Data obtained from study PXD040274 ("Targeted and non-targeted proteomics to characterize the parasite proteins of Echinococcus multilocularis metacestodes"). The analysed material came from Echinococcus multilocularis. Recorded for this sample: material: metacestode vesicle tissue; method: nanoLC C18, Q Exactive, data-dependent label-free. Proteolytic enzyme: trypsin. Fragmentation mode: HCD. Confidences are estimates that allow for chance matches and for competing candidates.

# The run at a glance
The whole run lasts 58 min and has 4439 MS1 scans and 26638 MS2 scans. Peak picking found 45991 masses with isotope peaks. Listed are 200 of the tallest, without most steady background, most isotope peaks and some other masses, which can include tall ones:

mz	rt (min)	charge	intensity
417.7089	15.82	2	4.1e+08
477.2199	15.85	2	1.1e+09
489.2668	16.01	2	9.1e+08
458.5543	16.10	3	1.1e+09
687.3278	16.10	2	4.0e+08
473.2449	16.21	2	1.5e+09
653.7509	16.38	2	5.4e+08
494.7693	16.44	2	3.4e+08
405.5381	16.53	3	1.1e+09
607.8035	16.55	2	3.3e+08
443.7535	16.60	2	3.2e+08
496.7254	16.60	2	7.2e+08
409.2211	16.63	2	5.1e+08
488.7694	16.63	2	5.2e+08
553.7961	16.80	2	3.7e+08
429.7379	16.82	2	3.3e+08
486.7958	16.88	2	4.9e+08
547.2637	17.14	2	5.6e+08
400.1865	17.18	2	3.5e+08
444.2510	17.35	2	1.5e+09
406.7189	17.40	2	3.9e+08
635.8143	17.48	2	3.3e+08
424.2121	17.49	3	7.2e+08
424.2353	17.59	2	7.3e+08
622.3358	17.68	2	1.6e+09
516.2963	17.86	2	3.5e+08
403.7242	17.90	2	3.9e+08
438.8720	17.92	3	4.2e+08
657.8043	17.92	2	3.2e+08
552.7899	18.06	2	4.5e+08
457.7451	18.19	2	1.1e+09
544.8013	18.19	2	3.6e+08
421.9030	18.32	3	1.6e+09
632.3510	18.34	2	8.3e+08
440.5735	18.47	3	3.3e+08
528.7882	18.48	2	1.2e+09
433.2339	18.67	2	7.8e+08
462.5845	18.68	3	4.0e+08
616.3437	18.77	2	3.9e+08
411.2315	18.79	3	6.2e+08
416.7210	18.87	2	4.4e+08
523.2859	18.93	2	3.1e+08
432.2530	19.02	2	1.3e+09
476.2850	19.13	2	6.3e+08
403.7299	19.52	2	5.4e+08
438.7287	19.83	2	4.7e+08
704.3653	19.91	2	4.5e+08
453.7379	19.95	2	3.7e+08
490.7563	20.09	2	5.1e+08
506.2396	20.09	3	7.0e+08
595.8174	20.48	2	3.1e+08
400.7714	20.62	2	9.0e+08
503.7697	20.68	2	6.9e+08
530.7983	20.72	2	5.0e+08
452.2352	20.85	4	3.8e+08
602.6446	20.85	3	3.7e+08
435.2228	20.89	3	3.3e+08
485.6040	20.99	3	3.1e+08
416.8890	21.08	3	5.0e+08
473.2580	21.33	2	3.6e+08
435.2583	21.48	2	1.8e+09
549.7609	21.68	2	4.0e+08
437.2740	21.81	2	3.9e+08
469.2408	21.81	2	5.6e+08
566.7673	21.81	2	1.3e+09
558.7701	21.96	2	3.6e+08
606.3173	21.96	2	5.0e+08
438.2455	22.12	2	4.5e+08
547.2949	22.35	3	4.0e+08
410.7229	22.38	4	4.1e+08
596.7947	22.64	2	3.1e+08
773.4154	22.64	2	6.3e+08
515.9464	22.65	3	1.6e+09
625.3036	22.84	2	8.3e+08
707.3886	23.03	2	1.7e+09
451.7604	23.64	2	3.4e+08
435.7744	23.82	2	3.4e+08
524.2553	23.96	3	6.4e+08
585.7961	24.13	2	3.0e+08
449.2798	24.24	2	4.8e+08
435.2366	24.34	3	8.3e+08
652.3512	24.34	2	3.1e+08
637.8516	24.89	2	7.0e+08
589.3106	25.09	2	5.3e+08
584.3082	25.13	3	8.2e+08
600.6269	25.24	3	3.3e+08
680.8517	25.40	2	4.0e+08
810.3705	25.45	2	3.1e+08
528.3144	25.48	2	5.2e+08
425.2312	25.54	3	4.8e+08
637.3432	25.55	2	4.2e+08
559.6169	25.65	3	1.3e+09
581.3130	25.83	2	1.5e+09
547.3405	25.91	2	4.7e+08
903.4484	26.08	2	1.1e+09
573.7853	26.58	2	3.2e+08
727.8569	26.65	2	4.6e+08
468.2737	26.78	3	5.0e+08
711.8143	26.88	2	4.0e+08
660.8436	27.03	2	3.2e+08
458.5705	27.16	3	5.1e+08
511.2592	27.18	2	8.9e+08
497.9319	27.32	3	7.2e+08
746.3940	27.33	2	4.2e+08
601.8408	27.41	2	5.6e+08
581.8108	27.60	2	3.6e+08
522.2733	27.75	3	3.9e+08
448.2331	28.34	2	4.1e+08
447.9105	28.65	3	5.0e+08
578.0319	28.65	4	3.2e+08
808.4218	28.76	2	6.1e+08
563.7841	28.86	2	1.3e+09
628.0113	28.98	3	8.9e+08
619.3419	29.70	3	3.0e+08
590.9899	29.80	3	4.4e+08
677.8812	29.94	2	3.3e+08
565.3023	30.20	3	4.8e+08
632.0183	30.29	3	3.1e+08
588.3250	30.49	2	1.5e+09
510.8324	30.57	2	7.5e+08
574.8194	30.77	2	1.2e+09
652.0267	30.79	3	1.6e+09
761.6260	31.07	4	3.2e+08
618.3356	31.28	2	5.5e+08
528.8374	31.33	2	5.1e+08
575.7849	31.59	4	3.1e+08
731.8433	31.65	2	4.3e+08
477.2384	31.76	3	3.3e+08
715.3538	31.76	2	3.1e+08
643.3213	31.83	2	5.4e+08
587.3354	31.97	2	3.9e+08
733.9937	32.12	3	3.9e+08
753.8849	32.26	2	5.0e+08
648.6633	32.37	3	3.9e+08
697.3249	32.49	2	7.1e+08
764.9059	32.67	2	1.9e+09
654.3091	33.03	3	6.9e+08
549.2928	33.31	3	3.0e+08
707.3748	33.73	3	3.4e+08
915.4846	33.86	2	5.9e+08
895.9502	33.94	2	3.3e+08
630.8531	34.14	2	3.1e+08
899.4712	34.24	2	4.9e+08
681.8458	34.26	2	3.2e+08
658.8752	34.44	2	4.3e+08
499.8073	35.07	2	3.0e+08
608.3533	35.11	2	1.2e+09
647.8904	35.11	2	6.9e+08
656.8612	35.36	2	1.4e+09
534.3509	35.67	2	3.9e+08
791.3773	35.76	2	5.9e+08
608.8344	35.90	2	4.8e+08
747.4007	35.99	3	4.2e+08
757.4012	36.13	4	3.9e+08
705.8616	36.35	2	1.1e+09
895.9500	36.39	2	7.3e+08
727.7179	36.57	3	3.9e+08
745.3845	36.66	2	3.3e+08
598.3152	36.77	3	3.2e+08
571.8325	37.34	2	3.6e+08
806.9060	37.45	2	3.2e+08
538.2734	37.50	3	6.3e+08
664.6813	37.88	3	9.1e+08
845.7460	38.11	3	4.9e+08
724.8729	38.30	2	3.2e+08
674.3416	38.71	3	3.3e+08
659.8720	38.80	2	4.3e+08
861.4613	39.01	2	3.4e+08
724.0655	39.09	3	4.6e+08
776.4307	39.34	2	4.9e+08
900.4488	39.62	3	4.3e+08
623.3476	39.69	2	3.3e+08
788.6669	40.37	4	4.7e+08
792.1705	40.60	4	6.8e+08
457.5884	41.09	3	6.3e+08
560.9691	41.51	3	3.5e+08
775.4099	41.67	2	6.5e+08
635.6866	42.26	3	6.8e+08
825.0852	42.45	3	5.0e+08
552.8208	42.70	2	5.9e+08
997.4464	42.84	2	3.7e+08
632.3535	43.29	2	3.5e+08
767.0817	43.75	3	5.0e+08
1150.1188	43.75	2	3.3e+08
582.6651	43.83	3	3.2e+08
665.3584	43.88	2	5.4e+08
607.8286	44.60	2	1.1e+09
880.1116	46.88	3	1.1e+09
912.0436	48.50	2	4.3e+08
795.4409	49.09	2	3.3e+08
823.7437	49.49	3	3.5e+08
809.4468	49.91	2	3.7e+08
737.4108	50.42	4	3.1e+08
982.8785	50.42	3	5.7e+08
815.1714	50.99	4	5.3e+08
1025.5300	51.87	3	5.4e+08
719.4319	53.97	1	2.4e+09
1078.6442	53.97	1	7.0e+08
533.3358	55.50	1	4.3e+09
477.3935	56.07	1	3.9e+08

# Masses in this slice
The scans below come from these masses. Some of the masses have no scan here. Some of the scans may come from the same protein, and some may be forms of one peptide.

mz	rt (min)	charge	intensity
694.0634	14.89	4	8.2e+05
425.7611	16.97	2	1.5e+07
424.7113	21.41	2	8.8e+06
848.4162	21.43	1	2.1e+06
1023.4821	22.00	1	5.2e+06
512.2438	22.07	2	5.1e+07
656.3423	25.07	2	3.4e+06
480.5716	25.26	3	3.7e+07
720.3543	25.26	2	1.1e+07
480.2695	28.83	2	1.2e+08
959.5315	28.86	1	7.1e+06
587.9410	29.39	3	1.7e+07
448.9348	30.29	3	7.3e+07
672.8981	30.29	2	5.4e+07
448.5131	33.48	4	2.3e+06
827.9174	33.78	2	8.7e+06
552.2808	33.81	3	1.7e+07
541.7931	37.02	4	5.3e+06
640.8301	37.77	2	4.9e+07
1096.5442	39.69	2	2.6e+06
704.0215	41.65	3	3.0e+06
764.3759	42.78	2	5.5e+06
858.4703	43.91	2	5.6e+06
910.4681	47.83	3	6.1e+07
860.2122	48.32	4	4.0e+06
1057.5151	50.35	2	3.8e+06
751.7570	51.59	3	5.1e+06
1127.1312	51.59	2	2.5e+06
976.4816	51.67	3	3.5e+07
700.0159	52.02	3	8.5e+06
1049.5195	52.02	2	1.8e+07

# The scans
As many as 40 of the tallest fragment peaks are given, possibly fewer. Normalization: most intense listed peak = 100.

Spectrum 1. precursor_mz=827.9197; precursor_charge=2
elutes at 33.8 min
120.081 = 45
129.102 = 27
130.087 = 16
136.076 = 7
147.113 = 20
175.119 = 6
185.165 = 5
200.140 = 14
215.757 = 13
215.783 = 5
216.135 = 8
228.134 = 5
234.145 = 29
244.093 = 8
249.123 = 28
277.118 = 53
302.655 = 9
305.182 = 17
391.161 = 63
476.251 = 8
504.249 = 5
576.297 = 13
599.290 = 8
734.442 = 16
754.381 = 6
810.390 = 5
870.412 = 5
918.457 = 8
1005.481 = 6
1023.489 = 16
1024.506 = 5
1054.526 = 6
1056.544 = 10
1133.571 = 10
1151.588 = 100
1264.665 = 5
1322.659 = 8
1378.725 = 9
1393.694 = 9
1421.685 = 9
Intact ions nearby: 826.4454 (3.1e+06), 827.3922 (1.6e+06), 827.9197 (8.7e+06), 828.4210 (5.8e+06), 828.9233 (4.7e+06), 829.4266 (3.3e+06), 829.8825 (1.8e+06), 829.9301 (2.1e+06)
Likeliest peptide: FENLPALRDYMASK [99%]
Source protein: glutathione transferase (EMGST1, Q27653)
Fragment matches:
  120.081 F immonium
  129.102 y1-18
  130.087 y1-17
  136.076 Y immonium
  147.113 y1
  200.140 int NL-28
  216.135 y2-18
  228.134 int NL
  234.145 y2
  244.093 int EN
  249.123 a2
  277.118 b2
  305.182 y3
  391.161 b3
  476.251 a4
  504.249 b4
  576.297 y10^2
  599.290 y5
  754.381 y13^2
  870.412 y7
  1054.526 y9
  1056.544 b9
  1133.571 y10-18
  1151.588 y10
  1264.665 y11
  1378.725 y12
  1393.694 a12
  1421.685 b12

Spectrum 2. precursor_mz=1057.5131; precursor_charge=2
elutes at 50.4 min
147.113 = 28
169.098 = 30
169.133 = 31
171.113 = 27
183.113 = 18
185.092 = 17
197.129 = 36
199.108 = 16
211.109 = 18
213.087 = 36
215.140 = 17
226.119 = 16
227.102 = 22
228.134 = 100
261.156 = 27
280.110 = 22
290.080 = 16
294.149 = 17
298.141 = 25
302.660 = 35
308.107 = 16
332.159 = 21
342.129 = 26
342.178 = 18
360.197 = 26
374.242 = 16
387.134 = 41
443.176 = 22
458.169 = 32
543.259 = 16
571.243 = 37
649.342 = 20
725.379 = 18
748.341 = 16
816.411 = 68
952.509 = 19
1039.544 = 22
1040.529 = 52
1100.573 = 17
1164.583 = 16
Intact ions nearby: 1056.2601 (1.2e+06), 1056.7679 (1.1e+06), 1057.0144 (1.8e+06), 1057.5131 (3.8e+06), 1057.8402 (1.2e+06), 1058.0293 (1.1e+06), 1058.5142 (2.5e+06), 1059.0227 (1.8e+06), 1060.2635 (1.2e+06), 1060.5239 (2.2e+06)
Likeliest peptide: INYPDFSLC(cam)ELLNQLM(ox)K [90%]
Source protein: glutathione transferase (EMGST1, Q27653)
Fragment matches:
  147.113 y1
  211.109 b2-17
  228.134 b2
  294.149 y2
  649.342 y5
  1164.583 y9

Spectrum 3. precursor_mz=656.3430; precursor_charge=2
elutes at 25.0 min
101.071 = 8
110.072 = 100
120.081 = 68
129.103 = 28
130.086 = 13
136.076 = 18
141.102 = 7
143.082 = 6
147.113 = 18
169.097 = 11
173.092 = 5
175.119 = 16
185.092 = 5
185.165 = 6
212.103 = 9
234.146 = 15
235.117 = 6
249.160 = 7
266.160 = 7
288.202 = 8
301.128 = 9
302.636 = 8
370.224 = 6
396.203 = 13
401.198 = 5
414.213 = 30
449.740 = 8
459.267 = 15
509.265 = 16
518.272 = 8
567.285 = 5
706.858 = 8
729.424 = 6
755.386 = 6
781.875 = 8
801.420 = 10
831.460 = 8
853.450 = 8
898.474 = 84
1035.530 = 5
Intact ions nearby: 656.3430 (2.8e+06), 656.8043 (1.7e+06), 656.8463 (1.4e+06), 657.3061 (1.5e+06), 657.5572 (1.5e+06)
Likeliest peptide: IYHPNIDNLGR [99%]
Source protein: Ubiquitin conjugating enzyme E2 N (EmuJ_000334400, A0A068Y0I2)
Fragment matches:
  110.072 H immonium
  136.076 Y immonium
  175.119 y1
  212.103 int PN
  235.117 int HP
  249.160 a2
  301.128 int YH
  396.203 b3-18
  414.213 b3
  449.740 y8^2
  459.267 y4
  509.265 y9-18^2
  518.272 y9^2
  801.420 y7
  898.474 y8
  1035.530 y9

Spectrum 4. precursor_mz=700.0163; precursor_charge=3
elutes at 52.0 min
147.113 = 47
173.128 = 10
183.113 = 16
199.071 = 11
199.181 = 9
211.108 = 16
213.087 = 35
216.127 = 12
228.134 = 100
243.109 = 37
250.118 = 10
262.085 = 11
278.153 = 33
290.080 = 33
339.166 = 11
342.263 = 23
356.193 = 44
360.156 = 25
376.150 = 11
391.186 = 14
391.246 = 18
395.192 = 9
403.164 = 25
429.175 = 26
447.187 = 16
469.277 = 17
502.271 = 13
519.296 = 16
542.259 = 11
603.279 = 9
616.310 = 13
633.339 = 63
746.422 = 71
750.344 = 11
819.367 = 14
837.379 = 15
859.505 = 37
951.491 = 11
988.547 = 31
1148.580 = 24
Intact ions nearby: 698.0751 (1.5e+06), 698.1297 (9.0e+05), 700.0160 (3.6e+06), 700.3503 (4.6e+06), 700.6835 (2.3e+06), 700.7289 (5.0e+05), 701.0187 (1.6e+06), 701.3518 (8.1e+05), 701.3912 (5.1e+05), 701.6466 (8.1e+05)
Against scan 2, this peptide measures about 15.98 Da lighter. Recurring here: that scan's b2 and y1. Moved by the same mass: that scan's y9 to 1148.580.
Likeliest peptide: INYPDFSLC(cam)ELLNQLMK [99%]
Source protein: glutathione transferase (EMGST1, Q27653)
Fragment matches:
  147.113 y1
  211.108 b2-17
  213.087 int PD
  228.134 b2
  243.109 int NQ
  262.085 int C(cam)E-28
  278.153 y2
  290.080 int C(cam)E
  356.193 int LNQ
  360.156 int PDF
  376.150 int YPD
  403.164 int LC(cam)E
  447.187 int PDFS
  469.277 int LLNQ
  502.271 y4-17
  519.296 y4
  603.279 b5
  616.310 y5-17
  633.339 y5
  746.422 y6
  750.344 b6
  819.367 b7-18
  837.379 b7
  859.505 y7
  988.547 y8
  1148.580 y9

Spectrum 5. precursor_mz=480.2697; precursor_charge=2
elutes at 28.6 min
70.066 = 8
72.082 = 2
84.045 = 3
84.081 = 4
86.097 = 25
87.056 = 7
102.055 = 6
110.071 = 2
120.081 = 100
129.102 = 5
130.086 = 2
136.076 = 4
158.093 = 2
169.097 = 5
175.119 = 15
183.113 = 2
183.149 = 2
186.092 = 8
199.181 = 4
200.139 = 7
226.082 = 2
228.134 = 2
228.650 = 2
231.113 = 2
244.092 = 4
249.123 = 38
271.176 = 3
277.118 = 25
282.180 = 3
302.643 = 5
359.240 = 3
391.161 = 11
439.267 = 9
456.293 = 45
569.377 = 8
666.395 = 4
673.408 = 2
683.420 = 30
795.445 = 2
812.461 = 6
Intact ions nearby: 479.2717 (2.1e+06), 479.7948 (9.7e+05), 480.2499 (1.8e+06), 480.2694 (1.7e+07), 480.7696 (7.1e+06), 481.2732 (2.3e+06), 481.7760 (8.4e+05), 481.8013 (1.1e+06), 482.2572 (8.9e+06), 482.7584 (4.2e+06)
Compared with scan 1, the neutral mass is about 695.30 Da lighter. Recurring here: scan 1's b2 and b3. Shifted by that mass, divided by the ion's charge: that scan's y10 to 456.293 (y4 here), y10^2 to 228.650 (y4^2 here), y11 to 569.377 (y5 here), y12 to 683.420 (y6 here).
Likeliest peptide: FENLPALR [99%]
Source protein: glutathione transferase (EMGST1, Q27653)
Fragment matches:
  70.066 P immonium
  84.045 E-18 immonium
  86.097 L/I immonium
  87.056 N immonium
  102.055 E immonium
  120.081 F immonium
  158.093 y1-17
  169.097 int PA
  175.119 y1
  200.139 int NL-28
  226.082 int EN-18
  228.134 int NL
  228.650 y4^2
  244.092 int EN
  249.123 a2
  271.176 y2-17
  277.118 b2
  282.180 int LPA
  359.240 y3
  391.161 b3
  439.267 y4-17
  456.293 y4
  569.377 y5
  666.395 y6-17
  683.420 y6
  812.461 y7

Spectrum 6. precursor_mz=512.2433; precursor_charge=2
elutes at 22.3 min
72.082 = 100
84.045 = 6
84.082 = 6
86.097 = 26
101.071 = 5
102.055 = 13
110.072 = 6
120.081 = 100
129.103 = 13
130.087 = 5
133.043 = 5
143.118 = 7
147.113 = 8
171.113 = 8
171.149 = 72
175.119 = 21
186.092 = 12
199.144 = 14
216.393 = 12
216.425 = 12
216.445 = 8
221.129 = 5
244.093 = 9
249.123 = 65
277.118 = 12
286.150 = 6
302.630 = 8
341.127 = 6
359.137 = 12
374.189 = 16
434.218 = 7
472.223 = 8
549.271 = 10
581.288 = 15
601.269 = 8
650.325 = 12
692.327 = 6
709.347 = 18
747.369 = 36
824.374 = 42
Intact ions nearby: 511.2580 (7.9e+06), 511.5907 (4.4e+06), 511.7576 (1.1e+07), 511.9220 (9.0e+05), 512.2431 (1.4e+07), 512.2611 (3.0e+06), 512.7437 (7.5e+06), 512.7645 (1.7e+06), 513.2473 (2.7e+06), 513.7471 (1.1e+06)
Likeliest peptide: FEPTC(cam)LEK [98%]
Source protein: glutathione transferase (EMGST1, Q27653)
Fragment matches:
  84.045 E-18 immonium
  84.082 K-17 immonium
  86.097 L/I immonium
  102.055 E immonium
  120.081 F immonium
  129.103 y1-18
  130.087 y1-17
  133.043 C(cam) immonium
  147.113 y1
  249.123 a2
  277.118 b2
  341.127 int PTC(cam)-18
  359.137 int PTC(cam)
  374.189 y6^2
  472.223 int PTC(cam)L
  549.271 y4
  601.269 int PTC(cam)LE
  650.325 y5
  747.369 y6
Another precursor seems to contribute: VVDQFMQR (2+, m/z 511.76): y1 175.119, b2 199.144, y3 434.218, y4 581.288, y5 709.347, y6 824.374

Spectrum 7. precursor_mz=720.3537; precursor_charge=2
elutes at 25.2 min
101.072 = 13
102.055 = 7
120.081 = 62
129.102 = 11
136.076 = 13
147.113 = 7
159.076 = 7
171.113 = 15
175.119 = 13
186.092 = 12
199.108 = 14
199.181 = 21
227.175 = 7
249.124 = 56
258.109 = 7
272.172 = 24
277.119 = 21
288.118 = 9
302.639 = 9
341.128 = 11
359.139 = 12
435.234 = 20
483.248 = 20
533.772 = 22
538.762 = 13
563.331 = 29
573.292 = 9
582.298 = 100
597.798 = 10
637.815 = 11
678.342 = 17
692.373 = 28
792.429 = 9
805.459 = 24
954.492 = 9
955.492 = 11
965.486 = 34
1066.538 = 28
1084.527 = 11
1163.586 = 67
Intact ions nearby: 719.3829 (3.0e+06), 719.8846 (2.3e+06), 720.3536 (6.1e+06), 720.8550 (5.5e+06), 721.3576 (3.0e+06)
Relative to scan 6, this peptide measures about 416.22 Da heavier. Recurring here: that scan's b2. Shifted by that mass, divided by the ion's charge: scan 6's y1 to 563.331 (y4 here), y4 to 965.486 (y7 here), y5 to 1066.538 (y8 here), y6 to 1163.586 (y9 here), y6^2 to 582.298 (y9^2 here).
Likeliest peptide: FEPTC(cam)LEKYPR [99%]
Source protein: glutathione transferase (EMGST1, Q27653)
Fragment matches:
  102.055 E immonium
  120.081 F immonium
  136.076 Y immonium
  171.113 int PT-28
  175.119 y1
  199.108 int PT
  249.124 a2
  272.172 y2
  277.119 b2
  341.128 int PTC(cam)-18
  359.139 int PTC(cam)
  435.234 y3
  483.248 y7^2
  533.772 y8^2
  563.331 y4
  573.292 y9-18^2
  582.298 y9^2
  637.815 y10-18^2
  692.373 y5
  805.459 y6
  965.486 y7
  1066.538 y8
  1163.586 y9

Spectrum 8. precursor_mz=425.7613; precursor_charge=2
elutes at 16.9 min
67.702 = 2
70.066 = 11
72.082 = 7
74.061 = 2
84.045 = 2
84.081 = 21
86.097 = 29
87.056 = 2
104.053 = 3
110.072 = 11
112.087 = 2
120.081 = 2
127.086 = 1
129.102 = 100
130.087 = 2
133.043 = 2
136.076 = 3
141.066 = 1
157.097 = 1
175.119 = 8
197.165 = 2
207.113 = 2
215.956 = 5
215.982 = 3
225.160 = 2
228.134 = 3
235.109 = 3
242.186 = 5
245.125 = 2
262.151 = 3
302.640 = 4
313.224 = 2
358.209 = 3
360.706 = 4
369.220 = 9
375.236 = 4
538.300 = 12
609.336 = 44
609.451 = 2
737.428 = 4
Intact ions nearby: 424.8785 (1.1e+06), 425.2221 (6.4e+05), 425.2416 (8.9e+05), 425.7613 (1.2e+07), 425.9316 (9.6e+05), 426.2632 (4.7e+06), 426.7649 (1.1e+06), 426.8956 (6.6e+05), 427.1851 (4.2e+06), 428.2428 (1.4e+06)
Likeliest peptide: LKAYLSR [99%]
Source protein: glutathione transferase (EMGST1, Q27653)
Fragment matches:
  84.081 K-17 immonium
  86.097 L/I immonium
  112.087 R-17 immonium
  136.076 Y immonium
  175.119 y1
  207.113 int AY-28
  225.160 b2-17
  235.109 int AY
  242.186 b2
  245.125 y2-17
  262.151 y2
  313.224 b3
  358.209 y3-17
  360.706 y6-17^2
  369.220 y6^2
  375.236 y3
  538.300 y4
  609.336 y5
  737.428 y6

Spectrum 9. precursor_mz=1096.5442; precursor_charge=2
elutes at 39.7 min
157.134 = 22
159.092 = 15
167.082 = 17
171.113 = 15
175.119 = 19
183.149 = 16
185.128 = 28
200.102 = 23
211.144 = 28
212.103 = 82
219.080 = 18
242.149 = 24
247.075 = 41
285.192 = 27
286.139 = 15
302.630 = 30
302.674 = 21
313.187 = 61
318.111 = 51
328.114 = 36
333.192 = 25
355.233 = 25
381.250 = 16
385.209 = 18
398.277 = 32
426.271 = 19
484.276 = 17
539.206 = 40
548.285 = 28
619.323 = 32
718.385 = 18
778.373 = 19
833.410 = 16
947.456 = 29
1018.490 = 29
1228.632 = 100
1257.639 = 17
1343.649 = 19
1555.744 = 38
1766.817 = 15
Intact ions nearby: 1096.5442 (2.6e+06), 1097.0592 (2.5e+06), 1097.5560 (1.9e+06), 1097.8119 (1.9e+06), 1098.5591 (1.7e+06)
Likeliest peptide: ALLGAPNPDDPLANDVASQWK [90%]
Source protein: Ubiquitin conjugating enzyme E2 N (EmuJ_000334400, A0A068Y0I2)
Fragment matches:
  157.134 a2
  159.092 W immonium
  171.113 int LG
  183.149 int PL-28
  185.128 b2
  211.144 int PL
  212.103 int PN
  242.149 int LGA
  286.139 int DVA
  328.114 int PDD
  333.192 y2
  355.233 b4
  398.277 a5
  426.271 b5
  539.206 int PNPDD
  548.285 y4
  619.323 y5
  718.385 y6
  778.373 y14^2
  833.410 y7
  947.456 y8
  1018.490 y9
  1228.632 y11
  1343.649 y12
  1555.744 y14
  1766.817 y16

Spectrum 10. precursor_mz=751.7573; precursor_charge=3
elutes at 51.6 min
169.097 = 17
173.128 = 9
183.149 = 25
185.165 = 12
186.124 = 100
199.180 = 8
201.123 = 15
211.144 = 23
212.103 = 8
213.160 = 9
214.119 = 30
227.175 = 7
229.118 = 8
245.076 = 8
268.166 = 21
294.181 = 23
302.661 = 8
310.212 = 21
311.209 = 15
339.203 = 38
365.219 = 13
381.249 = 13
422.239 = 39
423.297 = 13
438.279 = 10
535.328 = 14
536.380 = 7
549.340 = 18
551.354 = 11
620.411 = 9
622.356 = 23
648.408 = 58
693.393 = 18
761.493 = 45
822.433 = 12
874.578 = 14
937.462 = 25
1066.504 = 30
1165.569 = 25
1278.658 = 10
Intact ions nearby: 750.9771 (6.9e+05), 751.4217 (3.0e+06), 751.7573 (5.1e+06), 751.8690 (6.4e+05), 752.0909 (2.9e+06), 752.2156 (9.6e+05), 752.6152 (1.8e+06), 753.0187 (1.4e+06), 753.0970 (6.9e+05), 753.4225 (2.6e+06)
Likeliest peptide: NVPIGAPLVIIVEDEASIGAFK selected as M+1 [99%]
Source protein: Acetyltransferase component of pyruvate dehydrogenase complex (EmuJ_000321550, A0A068XV20)
Fragment matches:
  169.097 int AP
  173.128 int SI-28
  183.149 int PI-28
  185.165 int LV-28
  186.124 a2
  199.180 int II-28
  201.123 int SI
  211.144 int PI
  213.160 int LV
  214.119 b2
  227.175 int II
  229.118 int VE
  245.076 int ED
  268.166 y5^2
  294.181 y2
  310.212 int VPI
  339.203 int PIGA
  365.219 y3
  381.249 int APLV
  422.239 y4
  423.297 int PLVI
  535.328 y5
  536.380 int PLVII
  549.340 int PIGAPL
  622.356 y6
  693.393 y7
  822.433 y8
  937.462 y9
  1066.504 y10
  1165.569 y11
  1278.658 y12

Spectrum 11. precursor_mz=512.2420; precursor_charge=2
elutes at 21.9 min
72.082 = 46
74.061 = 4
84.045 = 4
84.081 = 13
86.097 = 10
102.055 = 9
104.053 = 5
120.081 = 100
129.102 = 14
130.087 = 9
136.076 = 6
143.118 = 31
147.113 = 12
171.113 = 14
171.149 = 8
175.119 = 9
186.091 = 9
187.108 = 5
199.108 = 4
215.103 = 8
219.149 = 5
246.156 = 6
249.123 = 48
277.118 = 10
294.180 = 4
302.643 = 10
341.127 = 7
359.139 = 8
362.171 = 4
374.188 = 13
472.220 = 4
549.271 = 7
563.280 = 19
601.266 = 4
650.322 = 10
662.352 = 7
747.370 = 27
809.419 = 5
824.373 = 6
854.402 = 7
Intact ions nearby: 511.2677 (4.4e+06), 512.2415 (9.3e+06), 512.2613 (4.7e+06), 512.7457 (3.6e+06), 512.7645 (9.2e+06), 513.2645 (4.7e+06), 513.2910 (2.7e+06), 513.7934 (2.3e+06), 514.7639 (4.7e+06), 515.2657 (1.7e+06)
Same precursor as scan 6 and at about the same time. Recurring here: that scan's b2, y1, y4, y5, y6 and y6^2.
Likeliest peptide: FEPTC(cam)LEK [90%]
Source protein: glutathione transferase (EMGST1, Q27653)
Fragment matches:
  74.061 T immonium
  84.045 E-18 immonium
  84.081 K-17 immonium
  86.097 L/I immonium
  102.055 E immonium
  120.081 F immonium
  129.102 y1-18
  130.087 y1-17
  147.113 y1
  171.113 int PT-28
  199.108 int PT
  249.123 a2
  277.118 b2
  341.127 int PTC(cam)-18
  359.139 int PTC(cam)
  374.188 y6^2
  472.220 int PTC(cam)L
  549.271 y4
  601.266 int PTC(cam)LE
  650.322 y5
  747.370 y6

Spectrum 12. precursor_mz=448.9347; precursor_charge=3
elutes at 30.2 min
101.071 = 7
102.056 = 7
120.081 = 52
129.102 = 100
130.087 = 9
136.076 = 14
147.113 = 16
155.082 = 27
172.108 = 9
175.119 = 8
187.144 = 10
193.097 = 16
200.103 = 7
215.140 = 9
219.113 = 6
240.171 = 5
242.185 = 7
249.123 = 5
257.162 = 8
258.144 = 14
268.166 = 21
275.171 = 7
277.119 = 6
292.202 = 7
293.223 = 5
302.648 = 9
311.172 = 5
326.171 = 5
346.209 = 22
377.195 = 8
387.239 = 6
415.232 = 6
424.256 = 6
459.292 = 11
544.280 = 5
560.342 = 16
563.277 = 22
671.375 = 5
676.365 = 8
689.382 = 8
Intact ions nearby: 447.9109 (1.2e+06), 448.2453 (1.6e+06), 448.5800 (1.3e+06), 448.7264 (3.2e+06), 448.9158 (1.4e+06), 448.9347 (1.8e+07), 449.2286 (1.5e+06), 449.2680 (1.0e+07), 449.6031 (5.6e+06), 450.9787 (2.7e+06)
Likeliest peptide: LKPGLFETLAQK [99%]
Source protein: glutathione transferase (EMGST1, Q27653)
Fragment matches:
  101.071 Q immonium
  102.056 E immonium
  120.081 F immonium
  129.102 y1-18
  130.087 y1-17
  147.113 y1
  242.185 b2
  257.162 y2-18
  258.144 y2-17
  268.166 int PGL
  275.171 y2
  346.209 y3
  415.232 int PGLF
  459.292 y4
  544.280 int PGLFE
  560.342 y5
  671.375 y6-18
  689.382 y6

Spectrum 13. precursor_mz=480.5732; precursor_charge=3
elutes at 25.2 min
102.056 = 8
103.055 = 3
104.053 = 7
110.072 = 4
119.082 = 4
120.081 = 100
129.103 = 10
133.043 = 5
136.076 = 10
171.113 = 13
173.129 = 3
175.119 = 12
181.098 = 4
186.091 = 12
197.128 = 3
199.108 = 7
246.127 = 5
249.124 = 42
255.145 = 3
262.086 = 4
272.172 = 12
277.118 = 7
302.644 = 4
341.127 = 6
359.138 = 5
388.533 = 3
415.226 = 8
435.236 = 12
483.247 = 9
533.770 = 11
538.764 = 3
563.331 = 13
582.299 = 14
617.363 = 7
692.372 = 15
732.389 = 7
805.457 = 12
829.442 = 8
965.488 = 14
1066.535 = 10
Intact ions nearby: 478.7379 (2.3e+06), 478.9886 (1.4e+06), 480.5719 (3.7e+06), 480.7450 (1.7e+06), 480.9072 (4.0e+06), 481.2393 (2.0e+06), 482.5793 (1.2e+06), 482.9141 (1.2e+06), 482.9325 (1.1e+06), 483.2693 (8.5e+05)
Same neutral mass as scan 7, in a different charge state and at about the same time. Recurring here: scan 7's y4, y5, y6, y7, y7^2, y8, y8^2 and y9^2.
Likeliest peptide: FEPTC(cam)LEKYPR [99%]
Source protein: glutathione transferase (EMGST1, Q27653)
Fragment matches:
  102.056 E immonium
  120.081 F immonium
  133.043 C(cam) immonium
  136.076 Y immonium
  171.113 int PT-28
  175.119 y1
  181.098 int PT-18
  199.108 int PT
  249.124 a2
  255.145 y2-17
  262.086 int TC(cam)
  272.172 y2
  277.118 b2
  341.127 int PTC(cam)-18
  359.138 int PTC(cam)
  388.533 y9^3
  435.236 y3
  483.247 y7^2
  533.770 y8^2
  563.331 y4
  582.299 y9^2
  692.372 y5
  805.457 y6
  965.488 y7
  1066.535 y8

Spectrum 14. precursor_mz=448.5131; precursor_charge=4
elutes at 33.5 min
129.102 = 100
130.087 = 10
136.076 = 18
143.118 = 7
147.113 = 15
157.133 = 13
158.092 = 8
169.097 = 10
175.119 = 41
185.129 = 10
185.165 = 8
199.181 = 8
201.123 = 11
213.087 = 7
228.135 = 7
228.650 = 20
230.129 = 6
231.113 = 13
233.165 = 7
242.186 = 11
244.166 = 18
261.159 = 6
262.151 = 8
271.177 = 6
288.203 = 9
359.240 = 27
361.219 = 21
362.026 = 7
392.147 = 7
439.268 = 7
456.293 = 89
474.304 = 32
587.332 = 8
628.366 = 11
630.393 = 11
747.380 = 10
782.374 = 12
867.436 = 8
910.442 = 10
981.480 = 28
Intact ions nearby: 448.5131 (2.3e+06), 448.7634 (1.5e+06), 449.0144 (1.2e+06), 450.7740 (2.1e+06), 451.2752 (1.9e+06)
Against scan 5, the neutral mass is about 831.50 Da heavier. Recurring here: that scan's y1, y3, y4 and y4^2.
Likeliest peptide: LKAYLSRFENLPALR [90%]
Source protein: glutathione transferase (EMGST1, Q27653)
Fragment matches:
  136.076 Y immonium
  158.092 y1-17
  175.119 y1
  228.650 y4^2
  242.186 b2
  271.177 y2-17
  288.203 y2
  359.240 y3
  439.268 y4-17
  456.293 y4

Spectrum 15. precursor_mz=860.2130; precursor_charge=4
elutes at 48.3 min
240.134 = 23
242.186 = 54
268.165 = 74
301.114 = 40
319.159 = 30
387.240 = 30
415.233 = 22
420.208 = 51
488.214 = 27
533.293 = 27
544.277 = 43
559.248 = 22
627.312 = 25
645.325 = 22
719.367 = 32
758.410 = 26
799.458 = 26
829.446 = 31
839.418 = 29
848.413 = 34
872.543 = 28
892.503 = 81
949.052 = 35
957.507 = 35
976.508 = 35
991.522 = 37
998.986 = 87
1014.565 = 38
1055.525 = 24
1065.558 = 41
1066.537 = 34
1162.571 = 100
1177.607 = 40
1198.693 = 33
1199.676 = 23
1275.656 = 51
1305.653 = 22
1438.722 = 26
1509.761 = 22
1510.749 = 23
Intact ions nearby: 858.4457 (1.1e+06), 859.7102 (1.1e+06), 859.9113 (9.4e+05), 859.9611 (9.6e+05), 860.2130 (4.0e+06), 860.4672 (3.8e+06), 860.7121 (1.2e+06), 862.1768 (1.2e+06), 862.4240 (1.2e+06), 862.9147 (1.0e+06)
Likeliest peptide: LKPGLFETLAQKLPNFEAYLGEKEWLTGDK selected as M+2 [90%]
Source protein: glutathione transferase (EMGST1, Q27653)
Fragment matches:
  242.186 b2
  268.165 int PGL
  319.159 y3
  415.233 int PGLF
  420.208 y4
  488.214 int PNFE
  533.293 y5
  544.277 y9-18^2
  559.248 int PNFEA
  645.325 int PGLFET
  719.367 y6
  848.413 y7
  976.508 y8
  998.986 y17^2
  1055.525 y18^2
  1065.558 y28^3
  1162.571 y10
  1198.693 b11
  1275.656 y11
  1438.722 y12
  1509.761 y13

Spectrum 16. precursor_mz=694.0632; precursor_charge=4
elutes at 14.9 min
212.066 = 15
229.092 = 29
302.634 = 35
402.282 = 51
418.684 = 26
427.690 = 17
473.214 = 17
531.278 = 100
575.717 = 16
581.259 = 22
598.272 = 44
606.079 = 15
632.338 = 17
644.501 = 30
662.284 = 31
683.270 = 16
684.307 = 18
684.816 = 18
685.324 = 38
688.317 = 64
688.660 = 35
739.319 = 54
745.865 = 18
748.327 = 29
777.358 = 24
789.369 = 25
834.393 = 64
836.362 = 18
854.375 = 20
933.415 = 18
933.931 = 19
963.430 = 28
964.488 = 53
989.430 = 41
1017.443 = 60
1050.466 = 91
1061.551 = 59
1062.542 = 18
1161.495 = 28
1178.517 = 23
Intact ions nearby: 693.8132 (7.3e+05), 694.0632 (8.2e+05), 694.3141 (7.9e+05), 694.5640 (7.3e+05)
Likeliest peptide: unknown

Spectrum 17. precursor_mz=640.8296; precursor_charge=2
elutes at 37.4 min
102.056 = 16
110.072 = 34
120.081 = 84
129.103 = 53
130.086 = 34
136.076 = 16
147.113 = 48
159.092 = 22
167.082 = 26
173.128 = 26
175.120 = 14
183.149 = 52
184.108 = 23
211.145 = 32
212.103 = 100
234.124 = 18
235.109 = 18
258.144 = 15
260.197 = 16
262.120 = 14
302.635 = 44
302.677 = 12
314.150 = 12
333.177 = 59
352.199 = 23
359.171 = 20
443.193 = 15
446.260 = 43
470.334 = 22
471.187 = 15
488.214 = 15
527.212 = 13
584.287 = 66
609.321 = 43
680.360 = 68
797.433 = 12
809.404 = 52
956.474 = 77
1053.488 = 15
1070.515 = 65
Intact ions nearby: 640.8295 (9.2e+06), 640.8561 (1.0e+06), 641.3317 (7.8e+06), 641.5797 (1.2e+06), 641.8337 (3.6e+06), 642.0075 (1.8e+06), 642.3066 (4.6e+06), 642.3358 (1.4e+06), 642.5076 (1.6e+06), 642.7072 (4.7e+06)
Likeliest peptide: LPNFEAYLGEK [99%]
Source protein: glutathione transferase (EMGST1, Q27653)
Fragment matches:
  102.056 E immonium
  120.081 F immonium
  129.103 y1-18
  130.086 y1-17
  136.076 Y immonium
  147.113 y1
  183.149 a2
  184.108 int PN-28
  211.145 b2
  212.103 int PN
  234.124 int NF-28
  235.109 int AY
  258.144 y2-18
  262.120 int NF
  333.177 y3
  359.171 int PNF
  446.260 y4
  488.214 int PNFE
  584.287 y10^2
  609.321 y5
  680.360 y6
  809.404 y7
  956.474 y8
  1053.488 y9-17
  1070.515 y9

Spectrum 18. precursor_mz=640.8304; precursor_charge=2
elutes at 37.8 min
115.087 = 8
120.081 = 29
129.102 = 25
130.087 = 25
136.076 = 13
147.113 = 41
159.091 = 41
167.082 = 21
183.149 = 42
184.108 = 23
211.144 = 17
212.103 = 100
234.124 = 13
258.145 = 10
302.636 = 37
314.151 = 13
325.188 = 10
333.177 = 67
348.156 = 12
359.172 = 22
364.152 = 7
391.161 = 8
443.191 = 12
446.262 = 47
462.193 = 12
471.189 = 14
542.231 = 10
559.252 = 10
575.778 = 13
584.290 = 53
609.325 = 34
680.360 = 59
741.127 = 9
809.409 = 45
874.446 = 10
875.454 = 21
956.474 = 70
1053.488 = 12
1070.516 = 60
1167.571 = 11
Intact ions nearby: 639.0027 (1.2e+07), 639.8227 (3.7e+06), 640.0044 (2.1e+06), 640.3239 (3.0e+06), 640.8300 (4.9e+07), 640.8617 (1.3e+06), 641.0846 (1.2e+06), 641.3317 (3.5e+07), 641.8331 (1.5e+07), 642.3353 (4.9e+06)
The same precursor as scan 17 and at about the same time. Shared peaks include scan 17's y3, y4, y5, y6, y7, y8, y9 and y10^2.
Likeliest peptide: LPNFEAYLGEK [99%]
Source protein: glutathione transferase (EMGST1, Q27653)
Fragment matches:
  120.081 F immonium
  129.102 y1-18
  130.087 y1-17
  136.076 Y immonium
  147.113 y1
  183.149 a2
  184.108 int PN-28
  211.144 b2
  212.103 int PN
  258.145 y2-18
  325.188 b3
  333.177 y3
  348.156 int FEA
  359.172 int PNF
  364.152 int EAY
  391.161 int NFE
  446.262 y4
  559.252 int PNFEA
  575.778 y10-17^2
  584.290 y10^2
  609.325 y5
  680.360 y6
  809.409 y7
  956.474 y8
  1053.488 y9-17
  1070.516 y9
  1167.571 y10

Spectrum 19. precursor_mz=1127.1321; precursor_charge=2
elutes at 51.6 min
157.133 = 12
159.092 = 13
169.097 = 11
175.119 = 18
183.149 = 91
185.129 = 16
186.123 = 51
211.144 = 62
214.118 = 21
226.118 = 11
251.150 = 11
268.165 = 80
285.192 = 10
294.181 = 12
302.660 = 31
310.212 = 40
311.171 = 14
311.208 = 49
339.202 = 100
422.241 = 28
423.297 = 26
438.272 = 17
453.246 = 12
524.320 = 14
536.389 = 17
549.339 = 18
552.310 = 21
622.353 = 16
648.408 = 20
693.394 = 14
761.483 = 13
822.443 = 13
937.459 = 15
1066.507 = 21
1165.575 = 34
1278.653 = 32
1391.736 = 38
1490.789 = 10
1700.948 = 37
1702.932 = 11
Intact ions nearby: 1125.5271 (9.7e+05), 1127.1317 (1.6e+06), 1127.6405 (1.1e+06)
Likeliest peptide: NVPIGAPLVIIVEDEASIGAFK selected as M+1 [99%]
Source protein: Acetyltransferase component of pyruvate dehydrogenase complex (EmuJ_000321550, A0A068XV20)
Fragment matches:
  186.123 a2
  214.118 b2
  226.118 int GAP
  268.165 int PIG
  294.181 y2
  310.212 int VPI
  311.171 b3
  339.202 int PIGA
  422.241 y4
  423.297 int PLVI
  524.320 a6
  549.339 int PIGAPL
  552.310 b6
  622.353 y6
  693.394 y7
  822.443 y8
  937.459 y9
  1066.507 y10
  1165.575 y11
  1278.653 y12
  1391.736 y13
  1490.789 y14
  1700.948 y16

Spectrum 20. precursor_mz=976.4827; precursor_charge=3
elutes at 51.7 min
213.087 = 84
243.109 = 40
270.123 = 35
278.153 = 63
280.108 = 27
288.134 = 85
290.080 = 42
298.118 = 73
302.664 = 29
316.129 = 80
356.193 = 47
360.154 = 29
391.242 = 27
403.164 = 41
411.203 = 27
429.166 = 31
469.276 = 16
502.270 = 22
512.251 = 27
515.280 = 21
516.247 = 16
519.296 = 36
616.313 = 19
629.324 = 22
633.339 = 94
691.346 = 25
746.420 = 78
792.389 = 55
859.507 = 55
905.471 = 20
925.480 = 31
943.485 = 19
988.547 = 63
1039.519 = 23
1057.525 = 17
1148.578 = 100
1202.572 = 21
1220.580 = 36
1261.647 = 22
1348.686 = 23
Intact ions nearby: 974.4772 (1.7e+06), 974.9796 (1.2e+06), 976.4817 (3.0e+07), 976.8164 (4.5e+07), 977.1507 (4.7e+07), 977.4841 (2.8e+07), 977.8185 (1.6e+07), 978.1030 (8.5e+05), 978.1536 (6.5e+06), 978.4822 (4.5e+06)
Relative to scan 4, this peptide measures about 829.40 Da heavier. The peaks in common include scan 4's y2, y4, y5, y6, y7, y8 and y9. Moved by the same mass: scan 4's b2 to 1057.525 (b9 here).
Likeliest peptide: EWLTGDKINYPDFSLC(cam)ELLNQLMK [99%]
Source protein: glutathione transferase (EMGST1, Q27653)
Fragment matches:
  213.087 int PD
  243.109 int NQ
  278.153 y2
  288.134 a2
  290.080 int C(cam)E
  298.118 b2-18
  316.129 b2
  356.193 int LNQ
  360.154 int PDF
  391.242 y3
  403.164 int LC(cam)E
  411.203 b3-18
  469.276 int LLNQ
  502.270 y4-17
  512.251 b4-18
  516.247 int LC(cam)EL
  519.296 y4
  616.313 y5-17
  633.339 y5
  746.420 y6
  859.507 y7
  925.480 b8-18
  943.485 b8
  988.547 y8
  1039.519 b9-18
  1057.525 b9
  1148.578 y9
  1202.572 b10-18
  1220.580 b10
  1261.647 y10
  1348.686 y11

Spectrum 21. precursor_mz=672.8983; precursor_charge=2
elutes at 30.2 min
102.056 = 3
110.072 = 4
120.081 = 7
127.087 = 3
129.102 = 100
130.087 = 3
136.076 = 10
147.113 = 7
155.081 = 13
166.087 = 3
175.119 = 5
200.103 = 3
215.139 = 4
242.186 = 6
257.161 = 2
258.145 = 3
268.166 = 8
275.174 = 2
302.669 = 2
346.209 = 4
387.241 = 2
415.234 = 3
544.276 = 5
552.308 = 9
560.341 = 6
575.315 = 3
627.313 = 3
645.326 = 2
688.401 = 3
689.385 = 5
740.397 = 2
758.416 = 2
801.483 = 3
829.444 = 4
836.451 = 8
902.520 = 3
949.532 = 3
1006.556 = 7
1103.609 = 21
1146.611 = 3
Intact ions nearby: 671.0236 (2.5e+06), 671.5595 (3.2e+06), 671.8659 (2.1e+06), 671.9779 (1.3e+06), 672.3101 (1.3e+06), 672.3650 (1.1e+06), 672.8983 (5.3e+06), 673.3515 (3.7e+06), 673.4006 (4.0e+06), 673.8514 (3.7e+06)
The same neutral mass as scan 12, at another charge and at about the same time. Shared peaks include scan 12's b2, y1, y2, y3, y5 and y6.
Likeliest peptide: LKPGLFETLAQK [99%]
Source protein: glutathione transferase (EMGST1, Q27653)
Fragment matches:
  102.056 E immonium
  120.081 F immonium
  129.102 y1-18
  130.087 y1-17
  147.113 y1
  242.186 b2
  257.161 y2-18
  258.145 y2-17
  268.166 int PGL
  275.174 y2
  346.209 y3
  415.234 int PGLF
  544.276 int PGLFE
  552.308 y10^2
  560.341 y5
  645.326 int PGLFET
  689.385 y6
  836.451 y7
  949.532 y8
  1006.556 y9
  1103.609 y10

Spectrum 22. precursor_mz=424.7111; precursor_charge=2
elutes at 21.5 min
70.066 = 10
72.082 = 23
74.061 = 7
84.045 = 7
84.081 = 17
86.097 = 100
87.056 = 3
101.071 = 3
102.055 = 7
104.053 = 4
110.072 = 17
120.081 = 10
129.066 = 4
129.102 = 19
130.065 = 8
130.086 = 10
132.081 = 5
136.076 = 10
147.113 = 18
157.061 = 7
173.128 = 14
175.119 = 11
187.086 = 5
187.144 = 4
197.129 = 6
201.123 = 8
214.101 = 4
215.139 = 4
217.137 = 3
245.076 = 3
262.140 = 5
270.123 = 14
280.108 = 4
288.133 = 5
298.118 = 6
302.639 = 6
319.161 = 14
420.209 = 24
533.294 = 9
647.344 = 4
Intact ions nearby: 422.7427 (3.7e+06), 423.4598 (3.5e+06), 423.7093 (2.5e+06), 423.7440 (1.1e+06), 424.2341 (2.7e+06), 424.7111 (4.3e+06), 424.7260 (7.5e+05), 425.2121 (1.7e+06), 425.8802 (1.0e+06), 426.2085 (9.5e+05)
Likeliest peptide: EWLTGDK [99%]
Source protein: glutathione transferase (EMGST1, Q27653)
Fragment matches:
  74.061 T immonium
  84.045 E-18 immonium
  84.081 K-17 immonium
  86.097 L/I immonium
  102.055 a1
  129.102 y1-18
  130.086 y1-17
  147.113 y1
  187.144 int LT-28
  197.129 int LT-18
  215.139 int LT
  262.140 y2
  288.133 a2
  298.118 b2-18
  319.161 y3
  420.209 y4
  533.294 y5

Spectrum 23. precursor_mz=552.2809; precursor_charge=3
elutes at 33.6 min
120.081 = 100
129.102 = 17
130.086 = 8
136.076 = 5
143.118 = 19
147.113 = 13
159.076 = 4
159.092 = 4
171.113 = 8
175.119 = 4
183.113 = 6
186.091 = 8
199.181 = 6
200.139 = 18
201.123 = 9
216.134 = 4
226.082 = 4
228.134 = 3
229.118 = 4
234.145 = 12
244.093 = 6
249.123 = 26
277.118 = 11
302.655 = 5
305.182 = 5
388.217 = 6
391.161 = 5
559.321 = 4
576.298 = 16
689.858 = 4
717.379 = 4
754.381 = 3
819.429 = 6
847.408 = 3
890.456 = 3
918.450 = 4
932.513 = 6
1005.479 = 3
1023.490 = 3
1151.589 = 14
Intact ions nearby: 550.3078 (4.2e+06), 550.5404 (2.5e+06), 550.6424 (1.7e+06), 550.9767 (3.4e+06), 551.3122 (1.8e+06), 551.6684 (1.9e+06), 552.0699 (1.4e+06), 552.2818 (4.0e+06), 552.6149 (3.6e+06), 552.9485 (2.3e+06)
Same neutral mass as scan 1, in a different charge state and at about the same time. Recurring here: that scan's b2, b3, y1, y2, y3, y10, y10^2 and y13^2.
Likeliest peptide: FENLPALRDYMASK [99%]
Source protein: glutathione transferase (EMGST1, Q27653)
Fragment matches:
  120.081 F immonium
  129.102 y1-18
  130.086 y1-17
  136.076 Y immonium
  147.113 y1
  159.076 int AS
  200.139 int NL-28
  216.134 y2-18
  226.082 int EN-18
  228.134 int NL
  234.145 y2
  244.093 int EN
  249.123 a2
  277.118 b2
  305.182 y3
  391.161 b3
  576.298 y10^2
  689.858 y12^2
  754.381 y13^2
  1151.589 y10

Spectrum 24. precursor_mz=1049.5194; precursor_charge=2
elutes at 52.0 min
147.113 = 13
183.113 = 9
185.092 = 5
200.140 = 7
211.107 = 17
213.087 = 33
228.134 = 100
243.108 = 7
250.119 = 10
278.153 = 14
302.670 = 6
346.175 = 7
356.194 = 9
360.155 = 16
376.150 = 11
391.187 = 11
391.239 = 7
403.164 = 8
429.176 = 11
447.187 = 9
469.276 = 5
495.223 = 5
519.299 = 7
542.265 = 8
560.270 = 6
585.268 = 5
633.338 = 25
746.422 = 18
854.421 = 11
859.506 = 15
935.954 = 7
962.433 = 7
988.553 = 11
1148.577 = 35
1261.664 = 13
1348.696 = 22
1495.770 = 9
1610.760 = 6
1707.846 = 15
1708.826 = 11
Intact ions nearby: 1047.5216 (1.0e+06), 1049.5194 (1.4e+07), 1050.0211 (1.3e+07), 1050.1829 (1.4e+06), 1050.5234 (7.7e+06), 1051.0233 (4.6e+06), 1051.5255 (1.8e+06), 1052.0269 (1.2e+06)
Same neutral mass as scan 4, at another charge and at about the same time. Shared peaks include scan 4's y1, y2, y4, y5, y6, y7, y8 and y9.
Likeliest peptide: INYPDFSLC(cam)ELLNQLMK [99%]
Source protein: glutathione transferase (EMGST1, Q27653)
Fragment matches:
  147.113 y1
  185.092 int PD-28
  200.140 a2
  211.107 b2-17
  213.087 int PD
  228.134 b2
  243.108 int NQ
  278.153 y2
  356.194 int LNQ
  360.155 int PDF
  376.150 int YPD
  391.239 y3
  403.164 int LC(cam)E
  447.187 int PDFS
  469.276 int LLNQ
  519.299 y4
  560.270 int PDFSL
  585.268 b5-18
  633.338 y5
  746.422 y6
  854.421 y14^2
  859.506 y7
  935.954 y15^2
  988.553 y8
  1148.577 y9
  1261.664 y10
  1348.696 y11
  1495.770 y12
  1707.846 y14

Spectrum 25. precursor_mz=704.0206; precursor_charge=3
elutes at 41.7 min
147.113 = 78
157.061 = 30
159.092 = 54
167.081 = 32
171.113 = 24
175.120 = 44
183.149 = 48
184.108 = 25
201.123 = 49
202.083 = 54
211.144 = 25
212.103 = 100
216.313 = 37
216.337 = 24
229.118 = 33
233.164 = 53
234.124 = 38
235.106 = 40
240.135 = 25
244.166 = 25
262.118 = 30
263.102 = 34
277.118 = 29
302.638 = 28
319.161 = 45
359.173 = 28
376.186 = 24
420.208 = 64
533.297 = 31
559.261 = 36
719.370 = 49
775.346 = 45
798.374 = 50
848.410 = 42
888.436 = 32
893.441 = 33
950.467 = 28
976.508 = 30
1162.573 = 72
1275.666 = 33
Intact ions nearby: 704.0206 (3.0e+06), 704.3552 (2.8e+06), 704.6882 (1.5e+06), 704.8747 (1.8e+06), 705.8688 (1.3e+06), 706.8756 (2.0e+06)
Compared with scan 18, the neutral mass is about 829.39 Da heavier. Shared peaks include that scan's b2 and y1. Shifted by that mass: scan 18's y3 to 1162.573 (y10 here), y4 to 1275.666 (y11 here).
Likeliest peptide: LPNFEAYLGEKEWLTGDK [99%]
Source protein: glutathione transferase (EMGST1, Q27653)
Fragment matches:
  147.113 y1
  159.092 W immonium
  183.149 a2
  211.144 b2
  319.161 y3
  359.173 int PNF
  420.208 y4
  533.297 y5
  719.370 y6
  848.410 y7
  893.441 y15^2
  950.467 y16^2
  976.508 y8
  1162.573 y10
  1275.666 y11

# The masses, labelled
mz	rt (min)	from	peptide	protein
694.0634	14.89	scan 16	unlabelled	-
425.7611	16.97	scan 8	LKAYLSR	EMGST1
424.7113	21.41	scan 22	EWLTGDK	EMGST1
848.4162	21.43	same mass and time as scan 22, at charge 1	EWLTGDK	EMGST1
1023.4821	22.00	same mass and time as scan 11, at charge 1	FEPTC(cam)LEK	EMGST1
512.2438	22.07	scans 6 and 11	FEPTC(cam)LEK	EMGST1
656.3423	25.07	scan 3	IYHPNIDNLGR	Ubiquitin conjugating enzyme E2 N (A0A068Y0I2)
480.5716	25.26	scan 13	FEPTC(cam)LEKYPR	EMGST1
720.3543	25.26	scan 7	FEPTC(cam)LEKYPR	EMGST1
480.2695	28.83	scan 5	FENLPALR	EMGST1
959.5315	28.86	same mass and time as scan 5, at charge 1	FENLPALR	EMGST1
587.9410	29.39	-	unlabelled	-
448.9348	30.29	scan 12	LKPGLFETLAQK	EMGST1
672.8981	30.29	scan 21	LKPGLFETLAQK	EMGST1
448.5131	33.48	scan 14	LKAYLSRFENLPALR	EMGST1
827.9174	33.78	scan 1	FENLPALRDYMASK	EMGST1
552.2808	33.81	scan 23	FENLPALRDYMASK	EMGST1
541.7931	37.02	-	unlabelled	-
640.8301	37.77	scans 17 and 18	LPNFEAYLGEK	EMGST1
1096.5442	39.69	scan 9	ALLGAPNPDDPLANDVASQWK	Ubiquitin conjugating enzyme E2 N (A0A068Y0I2)
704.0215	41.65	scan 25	LPNFEAYLGEKEWLTGDK	EMGST1
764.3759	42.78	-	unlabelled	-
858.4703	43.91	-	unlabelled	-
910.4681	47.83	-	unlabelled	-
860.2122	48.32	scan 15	LKPGLFETLAQKLPNFEAYLGEKEWLTGDK selected as M+2	EMGST1
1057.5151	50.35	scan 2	INYPDFSLC(cam)ELLNQLM(ox)K	EMGST1
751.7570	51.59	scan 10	NVPIGAPLVIIVEDEASIGAFK selected as M+1	Acetyltransferase component of pyruvate dehydrogenase complex (A0A068XV20)
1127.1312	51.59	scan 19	NVPIGAPLVIIVEDEASIGAFK selected as M+1	Acetyltransferase component of pyruvate dehydrogenase complex (A0A068XV20)
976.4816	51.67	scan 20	EWLTGDKINYPDFSLC(cam)ELLNQLMK	EMGST1
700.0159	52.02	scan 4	INYPDFSLC(cam)ELLNQLMK	EMGST1
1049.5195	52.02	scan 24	INYPDFSLC(cam)ELLNQLMK	EMGST1

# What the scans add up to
- Scans 1, 2, 4, 5, 6, 7, 8, 11, 12, 13, 14, 15, 17, 18, 20, 21, 22, 23, 24 and 25: 13 peptides of glutathione transferase (EMGST1, Q27653). These scans cover residues 123-201 of its 219 residues.
- Scans 3 and 9: 2 peptides of Ubiquitin conjugating enzyme E2 N (EmuJ_000334400, A0A068Y0I2). These scans cover residues 76-86 and 111-131 of its 161 residues.